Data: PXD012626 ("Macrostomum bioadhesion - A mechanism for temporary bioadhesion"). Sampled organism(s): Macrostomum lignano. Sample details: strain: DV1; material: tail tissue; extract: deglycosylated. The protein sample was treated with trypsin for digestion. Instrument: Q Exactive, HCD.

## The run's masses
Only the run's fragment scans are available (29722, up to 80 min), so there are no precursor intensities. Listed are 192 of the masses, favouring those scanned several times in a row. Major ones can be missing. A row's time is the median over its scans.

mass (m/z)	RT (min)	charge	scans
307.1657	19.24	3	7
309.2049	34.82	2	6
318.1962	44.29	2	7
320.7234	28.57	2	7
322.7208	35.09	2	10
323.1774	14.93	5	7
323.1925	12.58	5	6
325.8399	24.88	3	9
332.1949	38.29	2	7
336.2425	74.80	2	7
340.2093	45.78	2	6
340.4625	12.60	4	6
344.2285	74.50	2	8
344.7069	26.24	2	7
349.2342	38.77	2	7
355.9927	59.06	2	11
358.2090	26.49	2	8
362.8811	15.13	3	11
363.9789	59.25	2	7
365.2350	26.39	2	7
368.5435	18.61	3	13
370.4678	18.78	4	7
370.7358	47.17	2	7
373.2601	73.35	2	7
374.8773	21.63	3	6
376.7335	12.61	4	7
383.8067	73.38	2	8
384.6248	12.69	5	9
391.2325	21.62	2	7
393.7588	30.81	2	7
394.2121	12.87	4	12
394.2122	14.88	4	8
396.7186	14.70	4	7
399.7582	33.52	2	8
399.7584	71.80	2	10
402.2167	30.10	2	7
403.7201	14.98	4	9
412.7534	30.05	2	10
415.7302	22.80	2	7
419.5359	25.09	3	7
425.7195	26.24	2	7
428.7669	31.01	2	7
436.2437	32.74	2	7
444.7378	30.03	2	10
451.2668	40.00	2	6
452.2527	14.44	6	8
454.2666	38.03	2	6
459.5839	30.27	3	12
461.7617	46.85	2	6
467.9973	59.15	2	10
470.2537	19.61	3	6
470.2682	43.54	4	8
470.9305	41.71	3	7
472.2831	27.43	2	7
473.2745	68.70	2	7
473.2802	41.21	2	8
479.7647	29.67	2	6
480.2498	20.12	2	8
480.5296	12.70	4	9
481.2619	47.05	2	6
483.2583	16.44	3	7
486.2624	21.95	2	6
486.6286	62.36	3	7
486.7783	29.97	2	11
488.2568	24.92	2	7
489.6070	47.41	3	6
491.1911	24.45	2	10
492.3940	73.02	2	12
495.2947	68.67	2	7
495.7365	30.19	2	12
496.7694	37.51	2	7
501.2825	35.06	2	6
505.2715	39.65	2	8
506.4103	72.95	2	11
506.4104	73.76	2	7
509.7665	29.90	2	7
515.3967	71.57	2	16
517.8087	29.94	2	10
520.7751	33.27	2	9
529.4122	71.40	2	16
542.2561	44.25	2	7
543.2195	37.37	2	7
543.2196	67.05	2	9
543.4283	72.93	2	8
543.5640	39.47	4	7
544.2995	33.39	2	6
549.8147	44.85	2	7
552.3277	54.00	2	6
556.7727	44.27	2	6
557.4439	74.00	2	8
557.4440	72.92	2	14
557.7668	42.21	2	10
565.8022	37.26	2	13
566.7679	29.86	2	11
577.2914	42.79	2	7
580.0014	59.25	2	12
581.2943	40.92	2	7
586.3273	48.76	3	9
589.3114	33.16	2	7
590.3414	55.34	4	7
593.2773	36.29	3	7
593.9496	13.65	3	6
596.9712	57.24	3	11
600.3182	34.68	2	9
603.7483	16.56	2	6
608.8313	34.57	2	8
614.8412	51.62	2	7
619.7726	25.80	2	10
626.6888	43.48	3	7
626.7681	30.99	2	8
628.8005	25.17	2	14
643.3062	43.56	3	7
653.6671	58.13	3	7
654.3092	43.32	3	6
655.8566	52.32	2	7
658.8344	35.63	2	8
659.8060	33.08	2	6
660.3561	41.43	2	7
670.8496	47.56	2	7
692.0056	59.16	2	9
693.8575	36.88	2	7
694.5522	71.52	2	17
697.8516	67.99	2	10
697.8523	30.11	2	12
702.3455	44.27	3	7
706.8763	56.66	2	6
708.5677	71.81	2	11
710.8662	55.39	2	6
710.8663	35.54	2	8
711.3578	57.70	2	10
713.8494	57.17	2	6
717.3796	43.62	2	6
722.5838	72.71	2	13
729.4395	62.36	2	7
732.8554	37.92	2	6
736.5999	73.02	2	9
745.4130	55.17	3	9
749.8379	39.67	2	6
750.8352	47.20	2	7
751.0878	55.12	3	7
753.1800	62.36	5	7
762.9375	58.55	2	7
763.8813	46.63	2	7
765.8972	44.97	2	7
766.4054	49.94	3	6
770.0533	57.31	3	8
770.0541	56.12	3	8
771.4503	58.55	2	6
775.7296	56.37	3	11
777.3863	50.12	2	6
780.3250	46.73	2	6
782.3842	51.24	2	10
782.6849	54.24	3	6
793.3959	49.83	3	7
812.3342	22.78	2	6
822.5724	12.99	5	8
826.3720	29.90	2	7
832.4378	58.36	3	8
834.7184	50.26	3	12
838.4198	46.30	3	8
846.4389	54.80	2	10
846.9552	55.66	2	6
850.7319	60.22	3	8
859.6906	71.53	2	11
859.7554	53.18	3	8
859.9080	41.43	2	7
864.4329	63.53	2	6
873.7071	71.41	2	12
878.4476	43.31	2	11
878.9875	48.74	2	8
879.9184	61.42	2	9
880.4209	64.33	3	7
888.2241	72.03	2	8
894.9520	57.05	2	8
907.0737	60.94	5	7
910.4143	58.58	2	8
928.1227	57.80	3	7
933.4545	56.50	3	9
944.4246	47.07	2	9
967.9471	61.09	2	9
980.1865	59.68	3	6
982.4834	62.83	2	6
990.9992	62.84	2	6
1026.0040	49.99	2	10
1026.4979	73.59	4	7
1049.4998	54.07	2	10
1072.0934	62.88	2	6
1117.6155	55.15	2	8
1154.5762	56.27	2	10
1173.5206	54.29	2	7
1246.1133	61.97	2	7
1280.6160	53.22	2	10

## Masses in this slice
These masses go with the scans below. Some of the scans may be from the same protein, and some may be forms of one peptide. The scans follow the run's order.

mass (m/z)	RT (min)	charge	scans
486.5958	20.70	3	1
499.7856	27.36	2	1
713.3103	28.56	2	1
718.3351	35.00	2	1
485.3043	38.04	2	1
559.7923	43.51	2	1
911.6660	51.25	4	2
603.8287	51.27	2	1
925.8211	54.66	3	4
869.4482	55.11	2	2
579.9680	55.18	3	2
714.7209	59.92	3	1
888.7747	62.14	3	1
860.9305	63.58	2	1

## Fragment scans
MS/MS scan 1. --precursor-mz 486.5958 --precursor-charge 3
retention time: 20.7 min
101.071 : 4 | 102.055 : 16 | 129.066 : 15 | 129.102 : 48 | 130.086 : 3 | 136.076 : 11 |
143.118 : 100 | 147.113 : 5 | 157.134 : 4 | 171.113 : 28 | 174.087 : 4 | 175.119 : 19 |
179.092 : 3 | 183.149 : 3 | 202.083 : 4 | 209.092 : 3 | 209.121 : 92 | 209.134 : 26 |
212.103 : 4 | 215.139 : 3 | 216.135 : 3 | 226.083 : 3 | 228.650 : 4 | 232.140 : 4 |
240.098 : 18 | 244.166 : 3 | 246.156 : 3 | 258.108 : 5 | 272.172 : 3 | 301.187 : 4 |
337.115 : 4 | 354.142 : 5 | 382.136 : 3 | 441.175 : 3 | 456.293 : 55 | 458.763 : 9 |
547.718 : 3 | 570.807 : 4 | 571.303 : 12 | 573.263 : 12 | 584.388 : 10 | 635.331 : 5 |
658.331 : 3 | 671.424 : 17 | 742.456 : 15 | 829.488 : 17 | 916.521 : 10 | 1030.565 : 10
Peak assignments: 101.071 -> Imm-Q, 102.055 -> Imm-E, 143.118 -> a2, 171.113 -> b2, 174.087 -> internal-NS-CO, 175.119 -> y1, 202.083 -> internal-NS, 216.135 -> internal-SK, 228.650 -> y4^2, 240.098 -> internal-EQ-H2O, 246.156 -> y2, 258.108 -> internal-EQ, 456.293 -> y4, 458.763 -> y9^2, 570.807 -> y11-H2O^2, 571.303 -> y11-NH3^2, 584.388 -> y5, 635.331 -> y12-H2O^2, 671.424 -> y6, 742.456 -> y7, 829.488 -> y8, 916.521 -> y9, 1030.565 -> y10
Ranked matches:
1) GLEQNSSASKPLAR | 99%

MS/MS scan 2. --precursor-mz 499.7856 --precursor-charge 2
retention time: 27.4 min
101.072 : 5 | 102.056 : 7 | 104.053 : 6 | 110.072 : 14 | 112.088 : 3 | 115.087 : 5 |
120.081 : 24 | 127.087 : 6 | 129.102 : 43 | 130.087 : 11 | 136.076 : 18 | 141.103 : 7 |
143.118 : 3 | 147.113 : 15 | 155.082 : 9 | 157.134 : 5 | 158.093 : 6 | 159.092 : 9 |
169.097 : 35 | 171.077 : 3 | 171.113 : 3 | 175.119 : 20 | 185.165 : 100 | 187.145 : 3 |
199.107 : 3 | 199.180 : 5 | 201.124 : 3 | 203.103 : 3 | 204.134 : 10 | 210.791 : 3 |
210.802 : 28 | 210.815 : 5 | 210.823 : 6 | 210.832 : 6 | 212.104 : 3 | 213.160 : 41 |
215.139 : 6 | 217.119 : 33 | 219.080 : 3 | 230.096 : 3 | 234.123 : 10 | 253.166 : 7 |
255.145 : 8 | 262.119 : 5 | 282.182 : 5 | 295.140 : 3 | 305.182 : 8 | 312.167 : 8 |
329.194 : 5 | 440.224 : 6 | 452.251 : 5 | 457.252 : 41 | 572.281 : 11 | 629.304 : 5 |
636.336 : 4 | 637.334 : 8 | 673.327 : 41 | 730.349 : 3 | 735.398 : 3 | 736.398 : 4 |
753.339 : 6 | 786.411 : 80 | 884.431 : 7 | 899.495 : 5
Peak assignments: 101.072 -> Imm-Q, 112.088 -> Imm-R-NH3, 127.087 -> internal-GP-CO, 155.082 -> internal-GP, 158.093 -> y1-NH3, 175.119 -> y1, 185.165 -> a2, 187.145 -> internal-IT-CO, 213.160 -> b2, 215.139 -> internal-IT, 255.145 -> y2-NH3, 312.167 -> y3-NH3, 329.194 -> y3, 440.224 -> y4-NH3, 457.252 -> y4, 572.281 -> y5, 673.327 -> y6, 786.411 -> y7, 899.495 -> y8
Ranked matches:
1) VIITDQGPR | 99%

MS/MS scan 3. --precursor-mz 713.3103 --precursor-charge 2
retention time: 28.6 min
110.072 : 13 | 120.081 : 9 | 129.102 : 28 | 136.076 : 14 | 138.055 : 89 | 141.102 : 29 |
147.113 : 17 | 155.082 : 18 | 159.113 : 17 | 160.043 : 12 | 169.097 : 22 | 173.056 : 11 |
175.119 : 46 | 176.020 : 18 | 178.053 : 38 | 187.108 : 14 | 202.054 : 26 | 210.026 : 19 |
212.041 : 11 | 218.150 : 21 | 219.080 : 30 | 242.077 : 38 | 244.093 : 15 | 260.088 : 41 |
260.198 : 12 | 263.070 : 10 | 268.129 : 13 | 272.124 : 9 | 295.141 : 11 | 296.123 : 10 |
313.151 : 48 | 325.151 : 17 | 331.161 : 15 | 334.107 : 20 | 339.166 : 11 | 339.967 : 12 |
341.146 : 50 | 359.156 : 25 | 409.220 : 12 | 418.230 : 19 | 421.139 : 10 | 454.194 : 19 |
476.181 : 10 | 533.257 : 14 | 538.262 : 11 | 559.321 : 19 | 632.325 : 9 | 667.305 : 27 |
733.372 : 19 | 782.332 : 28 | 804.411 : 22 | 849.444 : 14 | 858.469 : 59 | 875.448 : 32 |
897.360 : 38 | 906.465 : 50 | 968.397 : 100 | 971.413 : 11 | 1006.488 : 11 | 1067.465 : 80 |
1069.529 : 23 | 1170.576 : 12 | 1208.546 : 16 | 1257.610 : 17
Peak assignments: 136.076 -> Imm-Y, 173.056 -> b2, 175.119 -> y1, 242.077 -> b3-H2O, 260.088 -> b3, 331.161 -> a4, 341.146 -> b4-H2O, 359.156 -> b4, 409.220 -> y3, 538.262 -> y4, 667.305 -> y5, 782.332 -> y6, 897.360 -> y7, 968.397 -> y8, 1067.465 -> y9
Ranked matches:
1) GDSVVADDEEYAR | 99%

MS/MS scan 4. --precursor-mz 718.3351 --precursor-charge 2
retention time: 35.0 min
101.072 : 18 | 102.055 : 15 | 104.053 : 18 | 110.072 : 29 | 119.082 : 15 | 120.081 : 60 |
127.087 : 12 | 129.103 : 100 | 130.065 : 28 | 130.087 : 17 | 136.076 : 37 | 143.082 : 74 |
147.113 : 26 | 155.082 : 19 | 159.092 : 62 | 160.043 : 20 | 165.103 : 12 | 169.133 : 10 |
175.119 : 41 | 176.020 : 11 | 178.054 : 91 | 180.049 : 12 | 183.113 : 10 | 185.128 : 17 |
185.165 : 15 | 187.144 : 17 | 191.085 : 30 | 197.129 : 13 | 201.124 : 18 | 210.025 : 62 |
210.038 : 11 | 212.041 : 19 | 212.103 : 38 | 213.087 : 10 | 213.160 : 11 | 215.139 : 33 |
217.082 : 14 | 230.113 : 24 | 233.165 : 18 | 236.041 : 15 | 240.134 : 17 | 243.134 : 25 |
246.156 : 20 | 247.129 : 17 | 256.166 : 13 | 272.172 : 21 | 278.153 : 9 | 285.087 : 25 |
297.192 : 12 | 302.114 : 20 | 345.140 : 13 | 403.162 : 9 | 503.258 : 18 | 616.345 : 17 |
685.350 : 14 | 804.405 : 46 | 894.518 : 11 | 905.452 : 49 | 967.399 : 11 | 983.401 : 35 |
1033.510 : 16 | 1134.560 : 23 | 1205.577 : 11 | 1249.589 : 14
Peak assignments: 101.072 -> Imm-Q, 102.055 -> Imm-E, 104.053 -> Imm-M, 159.092 -> Imm-W, 175.119 -> y1, 246.156 -> y2, 302.114 -> b2, 345.140 -> internal-DTQ, 403.162 -> b3, 503.258 -> y4, 616.345 -> y5, 804.405 -> y7, 905.452 -> y8, 1033.510 -> y9, 1134.560 -> y10, 1249.589 -> y11
Ranked matches:
1) WDTQTGMIQEAR | 99%

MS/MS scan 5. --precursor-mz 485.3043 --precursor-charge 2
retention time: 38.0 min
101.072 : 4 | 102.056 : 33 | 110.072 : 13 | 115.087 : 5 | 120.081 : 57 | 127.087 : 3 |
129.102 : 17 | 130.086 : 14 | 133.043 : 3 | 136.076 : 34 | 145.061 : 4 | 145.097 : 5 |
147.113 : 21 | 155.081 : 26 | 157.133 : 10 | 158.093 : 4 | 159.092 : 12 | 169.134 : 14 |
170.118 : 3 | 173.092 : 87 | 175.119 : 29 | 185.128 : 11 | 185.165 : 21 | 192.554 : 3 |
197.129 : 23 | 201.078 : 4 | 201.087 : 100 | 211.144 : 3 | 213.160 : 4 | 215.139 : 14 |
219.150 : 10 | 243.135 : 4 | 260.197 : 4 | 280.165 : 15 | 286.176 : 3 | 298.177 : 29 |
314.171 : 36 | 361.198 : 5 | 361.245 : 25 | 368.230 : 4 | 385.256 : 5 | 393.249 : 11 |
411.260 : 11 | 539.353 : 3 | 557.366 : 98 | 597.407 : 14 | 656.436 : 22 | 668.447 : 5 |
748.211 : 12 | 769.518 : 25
Peak assignments: 102.056 -> Imm-E, 129.102 -> y1-H2O, 130.086 -> y1-NH3, 147.113 -> y1, 169.134 -> internal-VP-CO, 173.092 -> a2, 185.165 -> internal-LV-CO, 197.129 -> internal-VP, 201.087 -> b2, 213.160 -> internal-LV, 215.139 -> internal-TI, 243.135 -> internal-EL, 260.197 -> y2, 280.165 -> internal-PVT-H2O, 286.176 -> a3, 298.177 -> internal-PVT, 314.171 -> b3, 361.245 -> y3, 411.260 -> internal-PVTI, 539.353 -> y5-H2O, 557.366 -> y5, 656.436 -> y6, 769.518 -> y7
Ranked matches:
1) AELVPVTIK | 99%

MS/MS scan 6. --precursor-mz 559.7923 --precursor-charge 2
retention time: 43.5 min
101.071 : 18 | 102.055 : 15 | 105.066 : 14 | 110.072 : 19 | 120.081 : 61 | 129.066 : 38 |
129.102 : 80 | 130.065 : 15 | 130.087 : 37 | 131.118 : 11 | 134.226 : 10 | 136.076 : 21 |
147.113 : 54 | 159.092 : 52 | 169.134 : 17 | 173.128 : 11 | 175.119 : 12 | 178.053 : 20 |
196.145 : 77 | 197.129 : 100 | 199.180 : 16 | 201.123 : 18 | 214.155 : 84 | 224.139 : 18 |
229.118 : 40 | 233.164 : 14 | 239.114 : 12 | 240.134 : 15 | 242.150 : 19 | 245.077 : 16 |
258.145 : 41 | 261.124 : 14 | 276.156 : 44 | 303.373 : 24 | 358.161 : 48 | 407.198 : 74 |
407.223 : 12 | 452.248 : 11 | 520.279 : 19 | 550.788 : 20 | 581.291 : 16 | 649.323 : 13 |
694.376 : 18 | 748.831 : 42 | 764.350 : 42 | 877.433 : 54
Peak assignments: 101.071 -> a1, 102.055 -> Imm-E, 129.102 -> y1-H2O, 130.087 -> y1-NH3, 147.113 -> y1, 201.123 -> internal-LD-CO, 214.155 -> a2, 224.139 -> b2-H2O, 229.118 -> internal-LD, 242.150 -> b2, 245.077 -> internal-DE, 258.145 -> y2-H2O, 276.156 -> y2, 358.161 -> internal-LDE, 407.198 -> y3, 452.248 -> b4-H2O, 520.279 -> y4, 550.788 -> precursor-H2O^2, 581.291 -> b5-H2O, 649.323 -> y5, 694.376 -> b6-H2O, 764.350 -> y6, 877.433 -> y7
Ranked matches:
1) QILDEIMEK | 99%

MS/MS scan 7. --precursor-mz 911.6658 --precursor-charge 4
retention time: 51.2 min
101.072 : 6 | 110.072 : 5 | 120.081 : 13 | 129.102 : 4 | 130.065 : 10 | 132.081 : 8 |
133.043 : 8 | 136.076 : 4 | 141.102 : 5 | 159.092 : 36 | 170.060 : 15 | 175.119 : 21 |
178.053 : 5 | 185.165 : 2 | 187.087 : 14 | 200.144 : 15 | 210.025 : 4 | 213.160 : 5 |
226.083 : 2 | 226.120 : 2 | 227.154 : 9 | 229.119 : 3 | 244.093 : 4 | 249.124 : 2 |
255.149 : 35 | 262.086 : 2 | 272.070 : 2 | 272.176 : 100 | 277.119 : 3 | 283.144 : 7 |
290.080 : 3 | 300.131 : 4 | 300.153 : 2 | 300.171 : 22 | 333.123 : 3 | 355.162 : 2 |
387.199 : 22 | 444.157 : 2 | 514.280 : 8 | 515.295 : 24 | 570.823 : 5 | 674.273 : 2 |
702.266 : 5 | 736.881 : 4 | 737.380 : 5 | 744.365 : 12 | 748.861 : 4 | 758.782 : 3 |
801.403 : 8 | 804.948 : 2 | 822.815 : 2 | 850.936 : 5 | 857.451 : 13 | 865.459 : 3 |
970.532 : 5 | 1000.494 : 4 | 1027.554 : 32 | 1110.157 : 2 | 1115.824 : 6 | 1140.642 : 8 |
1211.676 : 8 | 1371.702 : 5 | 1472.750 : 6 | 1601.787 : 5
Peak assignments: 101.072 -> Imm-Q, 110.072 -> Imm-H, 120.081 -> Imm-F, 133.043 -> Imm-C(cam), 159.092 -> Imm-W, 175.119 -> y1, 226.120 -> internal-GPA, 229.119 -> internal-VE, 249.124 -> internal-FE-CO, 262.086 -> internal-TC[+57.0215], 272.070 -> internal-EC[+57.0215]-H2O, 272.176 -> a2, 277.119 -> internal-FE, 290.080 -> internal-EC[+57.0215], 300.131 -> internal-GNQ, 300.171 -> b2, 333.123 -> internal-TC[+57.0215]A, 355.162 -> internal-GPAE, 387.199 -> y3, 514.280 -> y9^2, 515.295 -> y4, 570.823 -> y10^2, 736.881 -> y13^2, 737.380 -> y13^2 iso1, 744.365 -> y6, 801.403 -> y14^2, 850.936 -> y15^2, 857.451 -> y7, 970.532 -> y8, 1000.494 -> y18^2, 1027.554 -> y9, 1140.642 -> y10, 1211.676 -> y11, 1371.702 -> y12, 1472.750 -> y13, 1601.787 -> y14
Ranked matches:
1) WIFEC[+57.0215]QHGPAEC[+57.0215]EGNQVETC[+57.0215]AIGLLNDKPDR | 99%

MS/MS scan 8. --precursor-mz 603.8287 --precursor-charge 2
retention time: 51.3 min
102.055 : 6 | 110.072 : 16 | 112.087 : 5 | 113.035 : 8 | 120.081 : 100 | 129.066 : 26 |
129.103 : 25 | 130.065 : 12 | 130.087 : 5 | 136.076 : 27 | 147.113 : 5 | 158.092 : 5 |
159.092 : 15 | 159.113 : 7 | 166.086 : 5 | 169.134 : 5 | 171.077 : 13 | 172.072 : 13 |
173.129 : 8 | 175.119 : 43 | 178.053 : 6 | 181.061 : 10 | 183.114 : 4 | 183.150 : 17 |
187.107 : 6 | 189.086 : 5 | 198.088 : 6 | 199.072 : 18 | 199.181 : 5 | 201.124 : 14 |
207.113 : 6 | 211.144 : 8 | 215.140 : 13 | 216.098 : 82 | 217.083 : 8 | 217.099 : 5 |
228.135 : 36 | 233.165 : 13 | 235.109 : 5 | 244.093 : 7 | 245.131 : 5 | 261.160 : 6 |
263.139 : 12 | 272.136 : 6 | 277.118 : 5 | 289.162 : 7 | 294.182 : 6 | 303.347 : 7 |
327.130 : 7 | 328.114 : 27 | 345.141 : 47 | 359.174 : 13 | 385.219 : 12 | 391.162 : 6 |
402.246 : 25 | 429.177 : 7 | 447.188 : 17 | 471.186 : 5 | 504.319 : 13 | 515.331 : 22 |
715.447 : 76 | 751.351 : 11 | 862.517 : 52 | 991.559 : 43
Peak assignments: 102.055 -> Imm-E, 112.087 -> Imm-R-NH3, 120.081 -> Imm-F, 158.092 -> y1-NH3, 173.129 -> internal-LS-CO, 175.119 -> y1, 183.114 -> internal-LS-H2O, 198.088 -> b2-H2O, 199.072 -> b2-NH3, 201.124 -> internal-LS, 216.098 -> b2, 228.135 -> internal-LN, 233.165 -> internal-FL-CO, 244.093 -> internal-NE, 261.160 -> internal-FL, 272.136 -> y2-NH3, 277.118 -> internal-EF, 289.162 -> y2, 327.130 -> b3-H2O, 328.114 -> b3-NH3, 345.141 -> b3, 385.219 -> y3-NH3, 391.162 -> internal-NEF, 402.246 -> y3, 515.331 -> y4, 715.447 -> y6, 862.517 -> y7, 991.559 -> y8
Ranked matches:
1) TNEFLSILNR | 99%

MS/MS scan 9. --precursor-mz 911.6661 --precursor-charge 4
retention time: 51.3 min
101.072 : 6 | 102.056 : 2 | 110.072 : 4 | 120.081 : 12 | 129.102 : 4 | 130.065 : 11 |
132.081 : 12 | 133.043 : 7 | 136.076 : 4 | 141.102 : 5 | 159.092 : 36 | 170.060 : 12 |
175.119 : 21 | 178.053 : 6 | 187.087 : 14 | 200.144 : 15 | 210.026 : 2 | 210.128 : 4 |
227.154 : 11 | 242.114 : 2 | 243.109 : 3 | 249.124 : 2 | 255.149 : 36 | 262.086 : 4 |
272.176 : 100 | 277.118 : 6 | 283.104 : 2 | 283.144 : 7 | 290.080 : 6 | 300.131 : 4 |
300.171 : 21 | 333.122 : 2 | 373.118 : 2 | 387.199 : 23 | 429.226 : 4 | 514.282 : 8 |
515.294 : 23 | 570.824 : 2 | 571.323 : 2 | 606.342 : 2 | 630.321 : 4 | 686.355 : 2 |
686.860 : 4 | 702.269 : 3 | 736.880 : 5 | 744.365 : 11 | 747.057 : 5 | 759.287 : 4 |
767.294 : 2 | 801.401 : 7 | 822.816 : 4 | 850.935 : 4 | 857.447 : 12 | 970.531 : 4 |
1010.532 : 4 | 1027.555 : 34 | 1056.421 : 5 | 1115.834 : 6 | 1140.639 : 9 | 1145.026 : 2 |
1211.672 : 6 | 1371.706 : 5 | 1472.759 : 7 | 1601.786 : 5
Same precursor as scan 7 and at about the same time. Shared peaks include that scan's y10^2, y11, y12, y13, y13^2, y14, y14^2 and y15^2.
Peak assignments: 101.072 -> Imm-Q, 102.056 -> Imm-E, 110.072 -> Imm-H, 120.081 -> Imm-F, 133.043 -> Imm-C(cam), 159.092 -> Imm-W, 175.119 -> y1, 243.109 -> internal-NQ, 249.124 -> internal-FE-CO, 262.086 -> internal-TC[+57.0215], 272.176 -> a2, 277.118 -> internal-FE, 290.080 -> internal-EC[+57.0215], 300.131 -> internal-GNQ, 300.171 -> b2, 333.122 -> internal-TC[+57.0215]A, 387.199 -> y3, 429.226 -> y7^2, 514.282 -> y9^2, 515.294 -> y4, 570.824 -> y10^2, 571.323 -> y10^2 iso1, 606.342 -> y11^2, 630.321 -> y5, 686.355 -> y12^2, 736.880 -> y13^2, 744.365 -> y6, 801.401 -> y14^2, 850.935 -> y15^2, 857.447 -> y7, 970.531 -> y8, 1010.532 -> y9-NH3, 1027.555 -> y9, 1140.639 -> y10, 1145.026 -> y20^2, 1211.672 -> y11, 1371.706 -> y12, 1472.759 -> y13, 1601.786 -> y14
Ranked matches:
1) WIFEC[+57.0215]QHGPAEC[+57.0215]EGNQVETC[+57.0215]AIGLLNDKPDR | 99%

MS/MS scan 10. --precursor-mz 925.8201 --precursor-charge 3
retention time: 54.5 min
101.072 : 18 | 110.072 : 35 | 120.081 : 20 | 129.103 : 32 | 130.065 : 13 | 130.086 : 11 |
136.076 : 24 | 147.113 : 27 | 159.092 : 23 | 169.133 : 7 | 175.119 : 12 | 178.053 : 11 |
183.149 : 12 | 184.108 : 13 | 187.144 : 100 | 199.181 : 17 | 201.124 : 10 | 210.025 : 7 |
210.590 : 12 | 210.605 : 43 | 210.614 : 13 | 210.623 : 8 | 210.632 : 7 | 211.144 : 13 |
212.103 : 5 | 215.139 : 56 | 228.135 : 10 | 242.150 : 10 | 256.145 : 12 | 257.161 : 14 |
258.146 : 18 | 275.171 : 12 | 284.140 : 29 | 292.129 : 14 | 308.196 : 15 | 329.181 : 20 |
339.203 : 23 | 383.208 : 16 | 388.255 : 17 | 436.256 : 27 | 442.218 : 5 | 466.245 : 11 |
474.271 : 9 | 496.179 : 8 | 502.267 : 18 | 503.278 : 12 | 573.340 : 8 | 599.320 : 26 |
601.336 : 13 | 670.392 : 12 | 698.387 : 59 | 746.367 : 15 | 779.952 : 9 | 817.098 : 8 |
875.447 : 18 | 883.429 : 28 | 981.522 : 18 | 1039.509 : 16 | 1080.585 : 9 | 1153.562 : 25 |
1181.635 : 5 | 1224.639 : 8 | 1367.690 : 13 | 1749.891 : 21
Peak assignments: 101.072 -> Imm-Q, 110.072 -> Imm-H, 129.103 -> y1-H2O, 130.086 -> y1-NH3, 136.076 -> Imm-Y, 147.113 -> y1, 159.092 -> Imm-W, 183.149 -> internal-PL-CO, 184.108 -> internal-NP-CO, 187.144 -> a2, 201.124 -> internal-VT, 211.144 -> internal-PL, 212.103 -> internal-NP, 215.139 -> b2, 228.135 -> internal-LN, 242.150 -> internal-LQ, 256.145 -> internal-PW-CO, 257.161 -> y2-H2O, 258.146 -> y2-NH3, 275.171 -> y2, 284.140 -> internal-PW, 292.129 -> internal-QY, 308.196 -> internal-PPL, 329.181 -> b3, 339.203 -> internal-PLQ, 383.208 -> internal-VPW, 388.255 -> y3, 436.256 -> internal-PPLQ, 442.218 -> y7^2, 496.179 -> internal-HNED, 502.267 -> internal-PLQY, 503.278 -> y4, 599.320 -> internal-PPLQY, 601.336 -> internal-PLQYV, 698.387 -> internal-PPLQYV, 746.367 -> y6, 875.447 -> y15^2, 883.429 -> y7, 1039.509 -> y9, 1153.562 -> y10, 1367.690 -> y12, 1749.891 -> y15
Ranked matches:
1) TLNPPLQYVPWVTINGVHNEDIQK | 99%

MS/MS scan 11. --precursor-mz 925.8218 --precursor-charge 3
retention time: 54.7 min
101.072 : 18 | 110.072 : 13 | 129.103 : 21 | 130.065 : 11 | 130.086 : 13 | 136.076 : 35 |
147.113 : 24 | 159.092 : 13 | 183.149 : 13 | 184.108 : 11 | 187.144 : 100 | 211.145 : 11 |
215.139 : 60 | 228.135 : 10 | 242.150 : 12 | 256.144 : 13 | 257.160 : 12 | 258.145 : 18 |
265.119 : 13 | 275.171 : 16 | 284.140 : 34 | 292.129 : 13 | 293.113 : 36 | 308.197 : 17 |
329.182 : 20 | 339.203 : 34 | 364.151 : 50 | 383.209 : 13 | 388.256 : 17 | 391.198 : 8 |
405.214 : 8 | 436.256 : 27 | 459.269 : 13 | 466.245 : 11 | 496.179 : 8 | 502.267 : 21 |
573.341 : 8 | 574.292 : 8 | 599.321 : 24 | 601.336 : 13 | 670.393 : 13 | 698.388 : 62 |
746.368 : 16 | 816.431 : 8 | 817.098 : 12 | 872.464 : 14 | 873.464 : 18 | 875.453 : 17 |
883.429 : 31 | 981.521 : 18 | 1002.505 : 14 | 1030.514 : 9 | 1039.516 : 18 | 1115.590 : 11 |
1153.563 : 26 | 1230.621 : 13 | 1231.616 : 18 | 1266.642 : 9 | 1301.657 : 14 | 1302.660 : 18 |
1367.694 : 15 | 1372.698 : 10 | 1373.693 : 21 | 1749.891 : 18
The same precursor as scan 10 and at about the same time. Recurring here: scan 10's y3, y6, y7, y9, y10, y12, y15 and y15^2.
Peak assignments: 101.072 -> Imm-Q, 110.072 -> Imm-H, 129.103 -> y1-H2O, 130.086 -> y1-NH3, 136.076 -> Imm-Y, 147.113 -> y1, 159.092 -> Imm-W, 187.144 -> a2, 215.139 -> b2, 257.160 -> y2-H2O, 258.145 -> y2-NH3, 275.171 -> y2, 308.197 -> internal-PPL, 329.182 -> b3, 339.203 -> internal-PLQ, 383.209 -> internal-VPW, 388.256 -> y3, 391.198 -> internal-QYV, 405.214 -> internal-LQY, 436.256 -> internal-PPLQ, 496.179 -> internal-HNED, 502.267 -> internal-PLQY, 599.321 -> internal-PPLQY, 601.336 -> internal-PLQYV, 698.388 -> internal-PPLQYV, 746.368 -> y6, 816.431 -> y21^3, 875.453 -> y15^2, 883.429 -> y7, 1039.516 -> y9, 1153.563 -> y10, 1266.642 -> y11, 1367.694 -> y12, 1749.891 -> y15
Ranked matches:
1) TLNPPLQYVPWVTINGVHNEDIQK | 99%
Probable co-eluting peptide: YEALAADLEGQIDNLGR [z=2] - 293.113 -> b2, 364.151 -> b3, 459.269 -> y4, 574.292 -> y5, 872.464 -> y8

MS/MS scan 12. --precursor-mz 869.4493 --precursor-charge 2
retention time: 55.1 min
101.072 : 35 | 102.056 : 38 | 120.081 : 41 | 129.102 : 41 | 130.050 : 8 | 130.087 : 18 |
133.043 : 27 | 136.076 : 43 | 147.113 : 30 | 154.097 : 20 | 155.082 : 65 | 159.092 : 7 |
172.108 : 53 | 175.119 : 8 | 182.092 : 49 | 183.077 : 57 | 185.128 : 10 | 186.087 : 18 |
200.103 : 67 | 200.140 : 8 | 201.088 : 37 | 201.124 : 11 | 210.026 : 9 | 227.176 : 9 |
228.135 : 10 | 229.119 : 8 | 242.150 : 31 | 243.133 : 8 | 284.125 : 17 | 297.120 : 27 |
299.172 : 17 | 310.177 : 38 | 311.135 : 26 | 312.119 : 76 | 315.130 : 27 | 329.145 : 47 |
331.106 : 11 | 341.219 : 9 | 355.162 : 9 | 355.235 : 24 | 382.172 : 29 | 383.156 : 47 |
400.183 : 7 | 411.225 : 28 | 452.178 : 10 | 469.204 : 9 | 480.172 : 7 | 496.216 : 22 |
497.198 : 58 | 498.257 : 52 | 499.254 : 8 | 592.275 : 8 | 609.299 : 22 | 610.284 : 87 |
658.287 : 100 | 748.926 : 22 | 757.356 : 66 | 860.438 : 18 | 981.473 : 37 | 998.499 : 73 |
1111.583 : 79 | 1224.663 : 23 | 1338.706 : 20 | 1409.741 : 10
Peak assignments: 101.072 -> a1, 102.056 -> Imm-E, 129.102 -> y1-H2O, 130.087 -> y1-NH3, 133.043 -> Imm-C(cam), 136.076 -> Imm-Y, 147.113 -> y1, 172.108 -> a2, 182.092 -> b2-H2O, 183.077 -> b2-NH3, 186.087 -> internal-AN, 200.103 -> b2, 200.140 -> internal-NL-CO, 201.088 -> internal-AE, 227.176 -> internal-LL, 228.135 -> internal-NL, 242.150 -> internal-LQ, 297.120 -> internal-EAN-H2O, 299.172 -> internal-ANL, 310.177 -> y2, 311.135 -> b3-H2O, 312.119 -> b3-NH3, 315.130 -> internal-EAN, 329.145 -> b3, 341.219 -> internal-NLL, 355.235 -> internal-LLQ, 382.172 -> b4-H2O, 383.156 -> b4-NH3, 400.183 -> b4, 411.225 -> y3, 496.216 -> b5-H2O, 497.198 -> b5-NH3, 498.257 -> y4, 609.299 -> b6-H2O, 610.284 -> b6-NH3, 658.287 -> y5, 757.356 -> y6, 860.438 -> precursor-H2O^2, 981.473 -> y8-NH3, 998.499 -> y8, 1111.583 -> y9, 1224.663 -> y10, 1338.706 -> y11, 1409.741 -> y12
Ranked matches:
1) QAEANLLQLVC[+57.0215]STYK | 99%

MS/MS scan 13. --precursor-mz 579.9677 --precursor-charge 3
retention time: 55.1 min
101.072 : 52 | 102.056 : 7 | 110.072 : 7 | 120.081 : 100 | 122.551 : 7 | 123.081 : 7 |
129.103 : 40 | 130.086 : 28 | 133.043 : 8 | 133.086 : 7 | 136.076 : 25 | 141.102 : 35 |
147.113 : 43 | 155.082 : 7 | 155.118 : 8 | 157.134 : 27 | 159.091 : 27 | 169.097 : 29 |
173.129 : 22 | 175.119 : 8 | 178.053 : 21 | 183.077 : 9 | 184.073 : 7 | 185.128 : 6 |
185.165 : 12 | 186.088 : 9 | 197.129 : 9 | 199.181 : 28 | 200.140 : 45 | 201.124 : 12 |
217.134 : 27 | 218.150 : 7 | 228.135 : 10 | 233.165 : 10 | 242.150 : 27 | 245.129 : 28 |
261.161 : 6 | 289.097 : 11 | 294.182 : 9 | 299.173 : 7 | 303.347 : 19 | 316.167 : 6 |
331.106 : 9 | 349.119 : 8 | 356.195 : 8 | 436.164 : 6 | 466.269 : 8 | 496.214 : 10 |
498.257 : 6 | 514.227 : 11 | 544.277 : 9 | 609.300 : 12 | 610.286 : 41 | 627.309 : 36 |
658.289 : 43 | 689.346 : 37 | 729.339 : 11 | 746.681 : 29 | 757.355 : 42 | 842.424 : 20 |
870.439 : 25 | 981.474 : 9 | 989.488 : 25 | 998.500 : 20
Same neutral mass as scan 12, in a different charge state and at about the same time. The peaks in common include that scan's y1, y4, y5, y6 and y8.
Peak assignments: 101.072 -> a1, 102.056 -> Imm-E, 129.103 -> y1-H2O, 130.086 -> y1-NH3, 133.043 -> Imm-C(cam), 136.076 -> Imm-Y, 147.113 -> y1, 183.077 -> b2-NH3, 299.173 -> internal-ANL, 331.106 -> internal-C[+57.0215]ST-H2O, 349.119 -> internal-C[+57.0215]ST, 496.214 -> b5-H2O, 498.257 -> y4, 514.227 -> b5, 609.300 -> b6-H2O, 610.286 -> b6-NH3, 627.309 -> b6, 658.289 -> y5, 757.355 -> y6, 870.439 -> y7, 981.474 -> y8-NH3, 998.500 -> y8
Ranked matches:
1) QAEANLLQLVC[+57.0215]STYK | 99%

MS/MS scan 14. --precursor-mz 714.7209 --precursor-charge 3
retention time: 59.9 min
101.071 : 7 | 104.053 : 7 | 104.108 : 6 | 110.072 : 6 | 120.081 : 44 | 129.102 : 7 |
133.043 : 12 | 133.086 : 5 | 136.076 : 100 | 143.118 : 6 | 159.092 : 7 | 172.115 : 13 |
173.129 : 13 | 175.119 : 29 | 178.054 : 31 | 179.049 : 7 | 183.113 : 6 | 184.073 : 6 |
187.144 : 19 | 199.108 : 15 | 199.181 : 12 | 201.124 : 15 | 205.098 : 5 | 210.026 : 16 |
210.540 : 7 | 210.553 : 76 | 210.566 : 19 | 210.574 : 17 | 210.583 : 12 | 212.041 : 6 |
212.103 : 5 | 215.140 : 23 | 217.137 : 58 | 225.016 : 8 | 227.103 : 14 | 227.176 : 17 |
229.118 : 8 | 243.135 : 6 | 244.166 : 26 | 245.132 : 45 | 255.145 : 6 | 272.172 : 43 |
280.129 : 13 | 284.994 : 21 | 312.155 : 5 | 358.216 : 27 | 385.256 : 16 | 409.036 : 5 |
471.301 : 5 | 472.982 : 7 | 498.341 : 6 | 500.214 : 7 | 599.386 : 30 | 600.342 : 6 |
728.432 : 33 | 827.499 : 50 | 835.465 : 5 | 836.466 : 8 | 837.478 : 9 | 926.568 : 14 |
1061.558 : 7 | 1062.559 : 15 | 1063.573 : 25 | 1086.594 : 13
Peak assignments: 101.071 -> Imm-Q, 104.053 -> Imm-M, 133.043 -> Imm-C(cam), 175.119 -> y1, 217.137 -> a2, 245.132 -> b2, 255.145 -> y2-NH3, 272.172 -> y2, 358.216 -> b3, 385.256 -> y3, 471.301 -> b4, 498.341 -> y4, 599.386 -> y5, 600.342 -> b5, 728.432 -> y6, 827.499 -> y7, 926.568 -> y8, 1086.594 -> y9
Ranked matches:
1) MILLEVNNQC[+57.0215]VVETLIPR with an M+1 precursor | 95%

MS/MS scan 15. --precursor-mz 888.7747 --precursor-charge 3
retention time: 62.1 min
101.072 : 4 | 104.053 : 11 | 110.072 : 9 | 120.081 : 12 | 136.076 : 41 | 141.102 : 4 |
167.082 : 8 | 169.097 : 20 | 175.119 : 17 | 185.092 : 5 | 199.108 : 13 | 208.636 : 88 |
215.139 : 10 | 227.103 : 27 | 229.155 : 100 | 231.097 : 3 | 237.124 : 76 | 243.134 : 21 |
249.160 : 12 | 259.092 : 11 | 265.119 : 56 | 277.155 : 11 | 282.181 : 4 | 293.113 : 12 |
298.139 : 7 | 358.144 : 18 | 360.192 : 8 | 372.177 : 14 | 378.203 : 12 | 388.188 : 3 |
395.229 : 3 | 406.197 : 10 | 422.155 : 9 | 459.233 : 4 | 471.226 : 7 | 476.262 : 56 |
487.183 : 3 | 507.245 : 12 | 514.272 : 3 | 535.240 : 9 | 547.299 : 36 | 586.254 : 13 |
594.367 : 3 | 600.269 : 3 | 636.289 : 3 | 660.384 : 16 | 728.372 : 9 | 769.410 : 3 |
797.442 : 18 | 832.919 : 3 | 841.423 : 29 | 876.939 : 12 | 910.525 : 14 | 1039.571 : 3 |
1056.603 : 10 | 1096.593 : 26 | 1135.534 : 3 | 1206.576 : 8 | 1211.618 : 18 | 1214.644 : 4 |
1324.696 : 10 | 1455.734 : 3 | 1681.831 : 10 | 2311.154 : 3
Peak assignments: 104.053 -> Imm-M, 110.072 -> Imm-H, 120.081 -> Imm-F, 136.076 -> Imm-Y, 141.102 -> internal-AP-CO, 169.097 -> internal-AP, 175.119 -> y1, 199.108 -> internal-PE-CO, 215.139 -> internal-LE-CO, 227.103 -> internal-PE, 231.097 -> internal-EE-CO, 237.124 -> a2, 243.134 -> internal-LE, 249.160 -> internal-YL-CO, 259.092 -> internal-EE, 265.119 -> b2, 277.155 -> internal-YL, 282.181 -> internal-LAP, 293.113 -> internal-EY, 298.139 -> internal-APE, 358.144 -> internal-PEM, 360.192 -> b3-H2O, 372.177 -> internal-LEE, 378.203 -> b3, 388.188 -> internal-YLE-H2O, 406.197 -> internal-YLE, 422.155 -> internal-EEY, 459.233 -> y4-NH3, 471.226 -> internal-PEML, 476.262 -> y4, 507.245 -> b4, 535.240 -> internal-YLEE, 547.299 -> y5, 586.254 -> internal-PEMLD, 636.289 -> b5, 660.384 -> y6, 728.372 -> y13^2, 797.442 -> y7, 841.423 -> y15^2, 876.939 -> y16^2, 910.525 -> y8, 1039.571 -> y9, 1096.593 -> y10, 1211.618 -> y11, 1324.696 -> y12, 1455.734 -> y13, 1681.831 -> y15
Ranked matches:
1) TYLEEYLAPEMLDGELHLAPGFR | 99%

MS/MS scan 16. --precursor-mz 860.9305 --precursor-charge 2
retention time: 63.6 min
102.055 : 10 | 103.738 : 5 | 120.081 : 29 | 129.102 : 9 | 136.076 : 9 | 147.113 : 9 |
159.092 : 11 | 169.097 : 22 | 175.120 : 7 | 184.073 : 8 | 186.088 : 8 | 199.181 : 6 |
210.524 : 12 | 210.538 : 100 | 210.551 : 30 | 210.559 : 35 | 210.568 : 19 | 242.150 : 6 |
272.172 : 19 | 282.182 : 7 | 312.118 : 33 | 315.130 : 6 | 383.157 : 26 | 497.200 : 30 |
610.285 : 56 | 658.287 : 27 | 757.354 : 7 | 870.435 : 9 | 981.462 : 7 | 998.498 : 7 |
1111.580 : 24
Compared with scan 13, this peptide measures about 17.03 Da lighter. Recurring here: that scan's y1, y5, y6, y7 and y8. Shifted by that mass: scan 13's b5 to 497.200, b6 to 610.285.
Peak assignments: 102.055 -> Imm-E, 129.102 -> y1-H2O, 136.076 -> Imm-Y, 147.113 -> y1, 186.088 -> internal-AN, 242.150 -> internal-LQ, 312.118 -> b3, 315.130 -> internal-EAN, 383.157 -> b4, 497.200 -> b5, 610.285 -> b6, 658.287 -> y5, 757.354 -> y6, 870.435 -> y7, 981.462 -> y8-NH3, 998.498 -> y8, 1111.580 -> y9
Ranked matches:
1) [-17.0265]-QAEANLLQLVC[+57.0215]STYK | 99%

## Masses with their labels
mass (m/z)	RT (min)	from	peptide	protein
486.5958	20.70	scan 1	GLEQNSSASKPLAR	acetyl-CoA C-acetyltransferase (A0A267FIG1)
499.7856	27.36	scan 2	VIITDQGPR	Troponin T (A0A267DAM4)
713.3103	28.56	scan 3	GDSVVADDEEYAR	acetyl-CoA C-acetyltransferase (A0A267FIG1)
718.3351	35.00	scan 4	WDTQTGMIQEAR	DHC_N2 domain-containing protein (A0A1I8JH23)
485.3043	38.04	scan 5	AELVPVTIK	acetyl-CoA C-acetyltransferase (A0A267FIG1)
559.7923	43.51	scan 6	QILDEIMEK	DHC_N2 domain-containing protein (A0A1I8JH23)
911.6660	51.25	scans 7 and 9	WIFEC[+57.0215]QHGPAEC[+57.0215]EGNQVETC[+57.0215]AIGLLNDKPDR	Uncharacterized protein (A0A267F2H9)
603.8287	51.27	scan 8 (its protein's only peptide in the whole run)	TNEFLSILNR	Uncharacterized protein (A0A267GP44) (rests on one peptide)
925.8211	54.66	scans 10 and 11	TLNPPLQYVPWVTINGVHNEDIQK	Uncharacterized protein (A0A267F2H9)
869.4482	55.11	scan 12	QAEANLLQLVC[+57.0215]STYK	Uncharacterized protein (A0A267F2H9)
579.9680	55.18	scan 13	QAEANLLQLVC[+57.0215]STYK	Uncharacterized protein (A0A267F2H9)
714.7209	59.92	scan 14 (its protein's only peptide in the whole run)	MILLEVNNQC[+57.0215]VVETLIPR with an M+1 precursor	Uncharacterized protein (A0A267GP44) (rests on one peptide)
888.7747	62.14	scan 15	TYLEEYLAPEMLDGELHLAPGFR	DHC_N2 domain-containing protein (A0A1I8JH23)
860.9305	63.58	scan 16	[-17.0265]-QAEANLLQLVC[+57.0215]STYK	Uncharacterized protein (A0A267F2H9)

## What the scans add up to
- Scans 1, 3 and 5: 3 peptides of acetyl-CoA C-acetyltransferase (BOX15_Mlig034450g2, A0A267FIG1). These scans cover residues 192-200, 204-216 and 257-270 of its 387 residues.
- Scans 4, 6 and 15: 3 peptides of DHC_N2 domain-containing protein (A0A1I8JH23). These scans cover residues 3598-3620, 3692-3700 and 3879-3890 of its 3957 residues.
- Scans 7, 9, 10, 11, 12, 13 and 16: 3 peptides of Uncharacterized protein (BOX15_Mlig022516g2, A0A267F2H9). These scans cover residues 122-152 and 209-247 of its 264 residues.
- Scans 8 and 14: 2 peptides of Uncharacterized protein (BOX15_Mlig033495g1, A0A267GP44). These scans cover residues 1-18 and 273-282 of its 305 residues.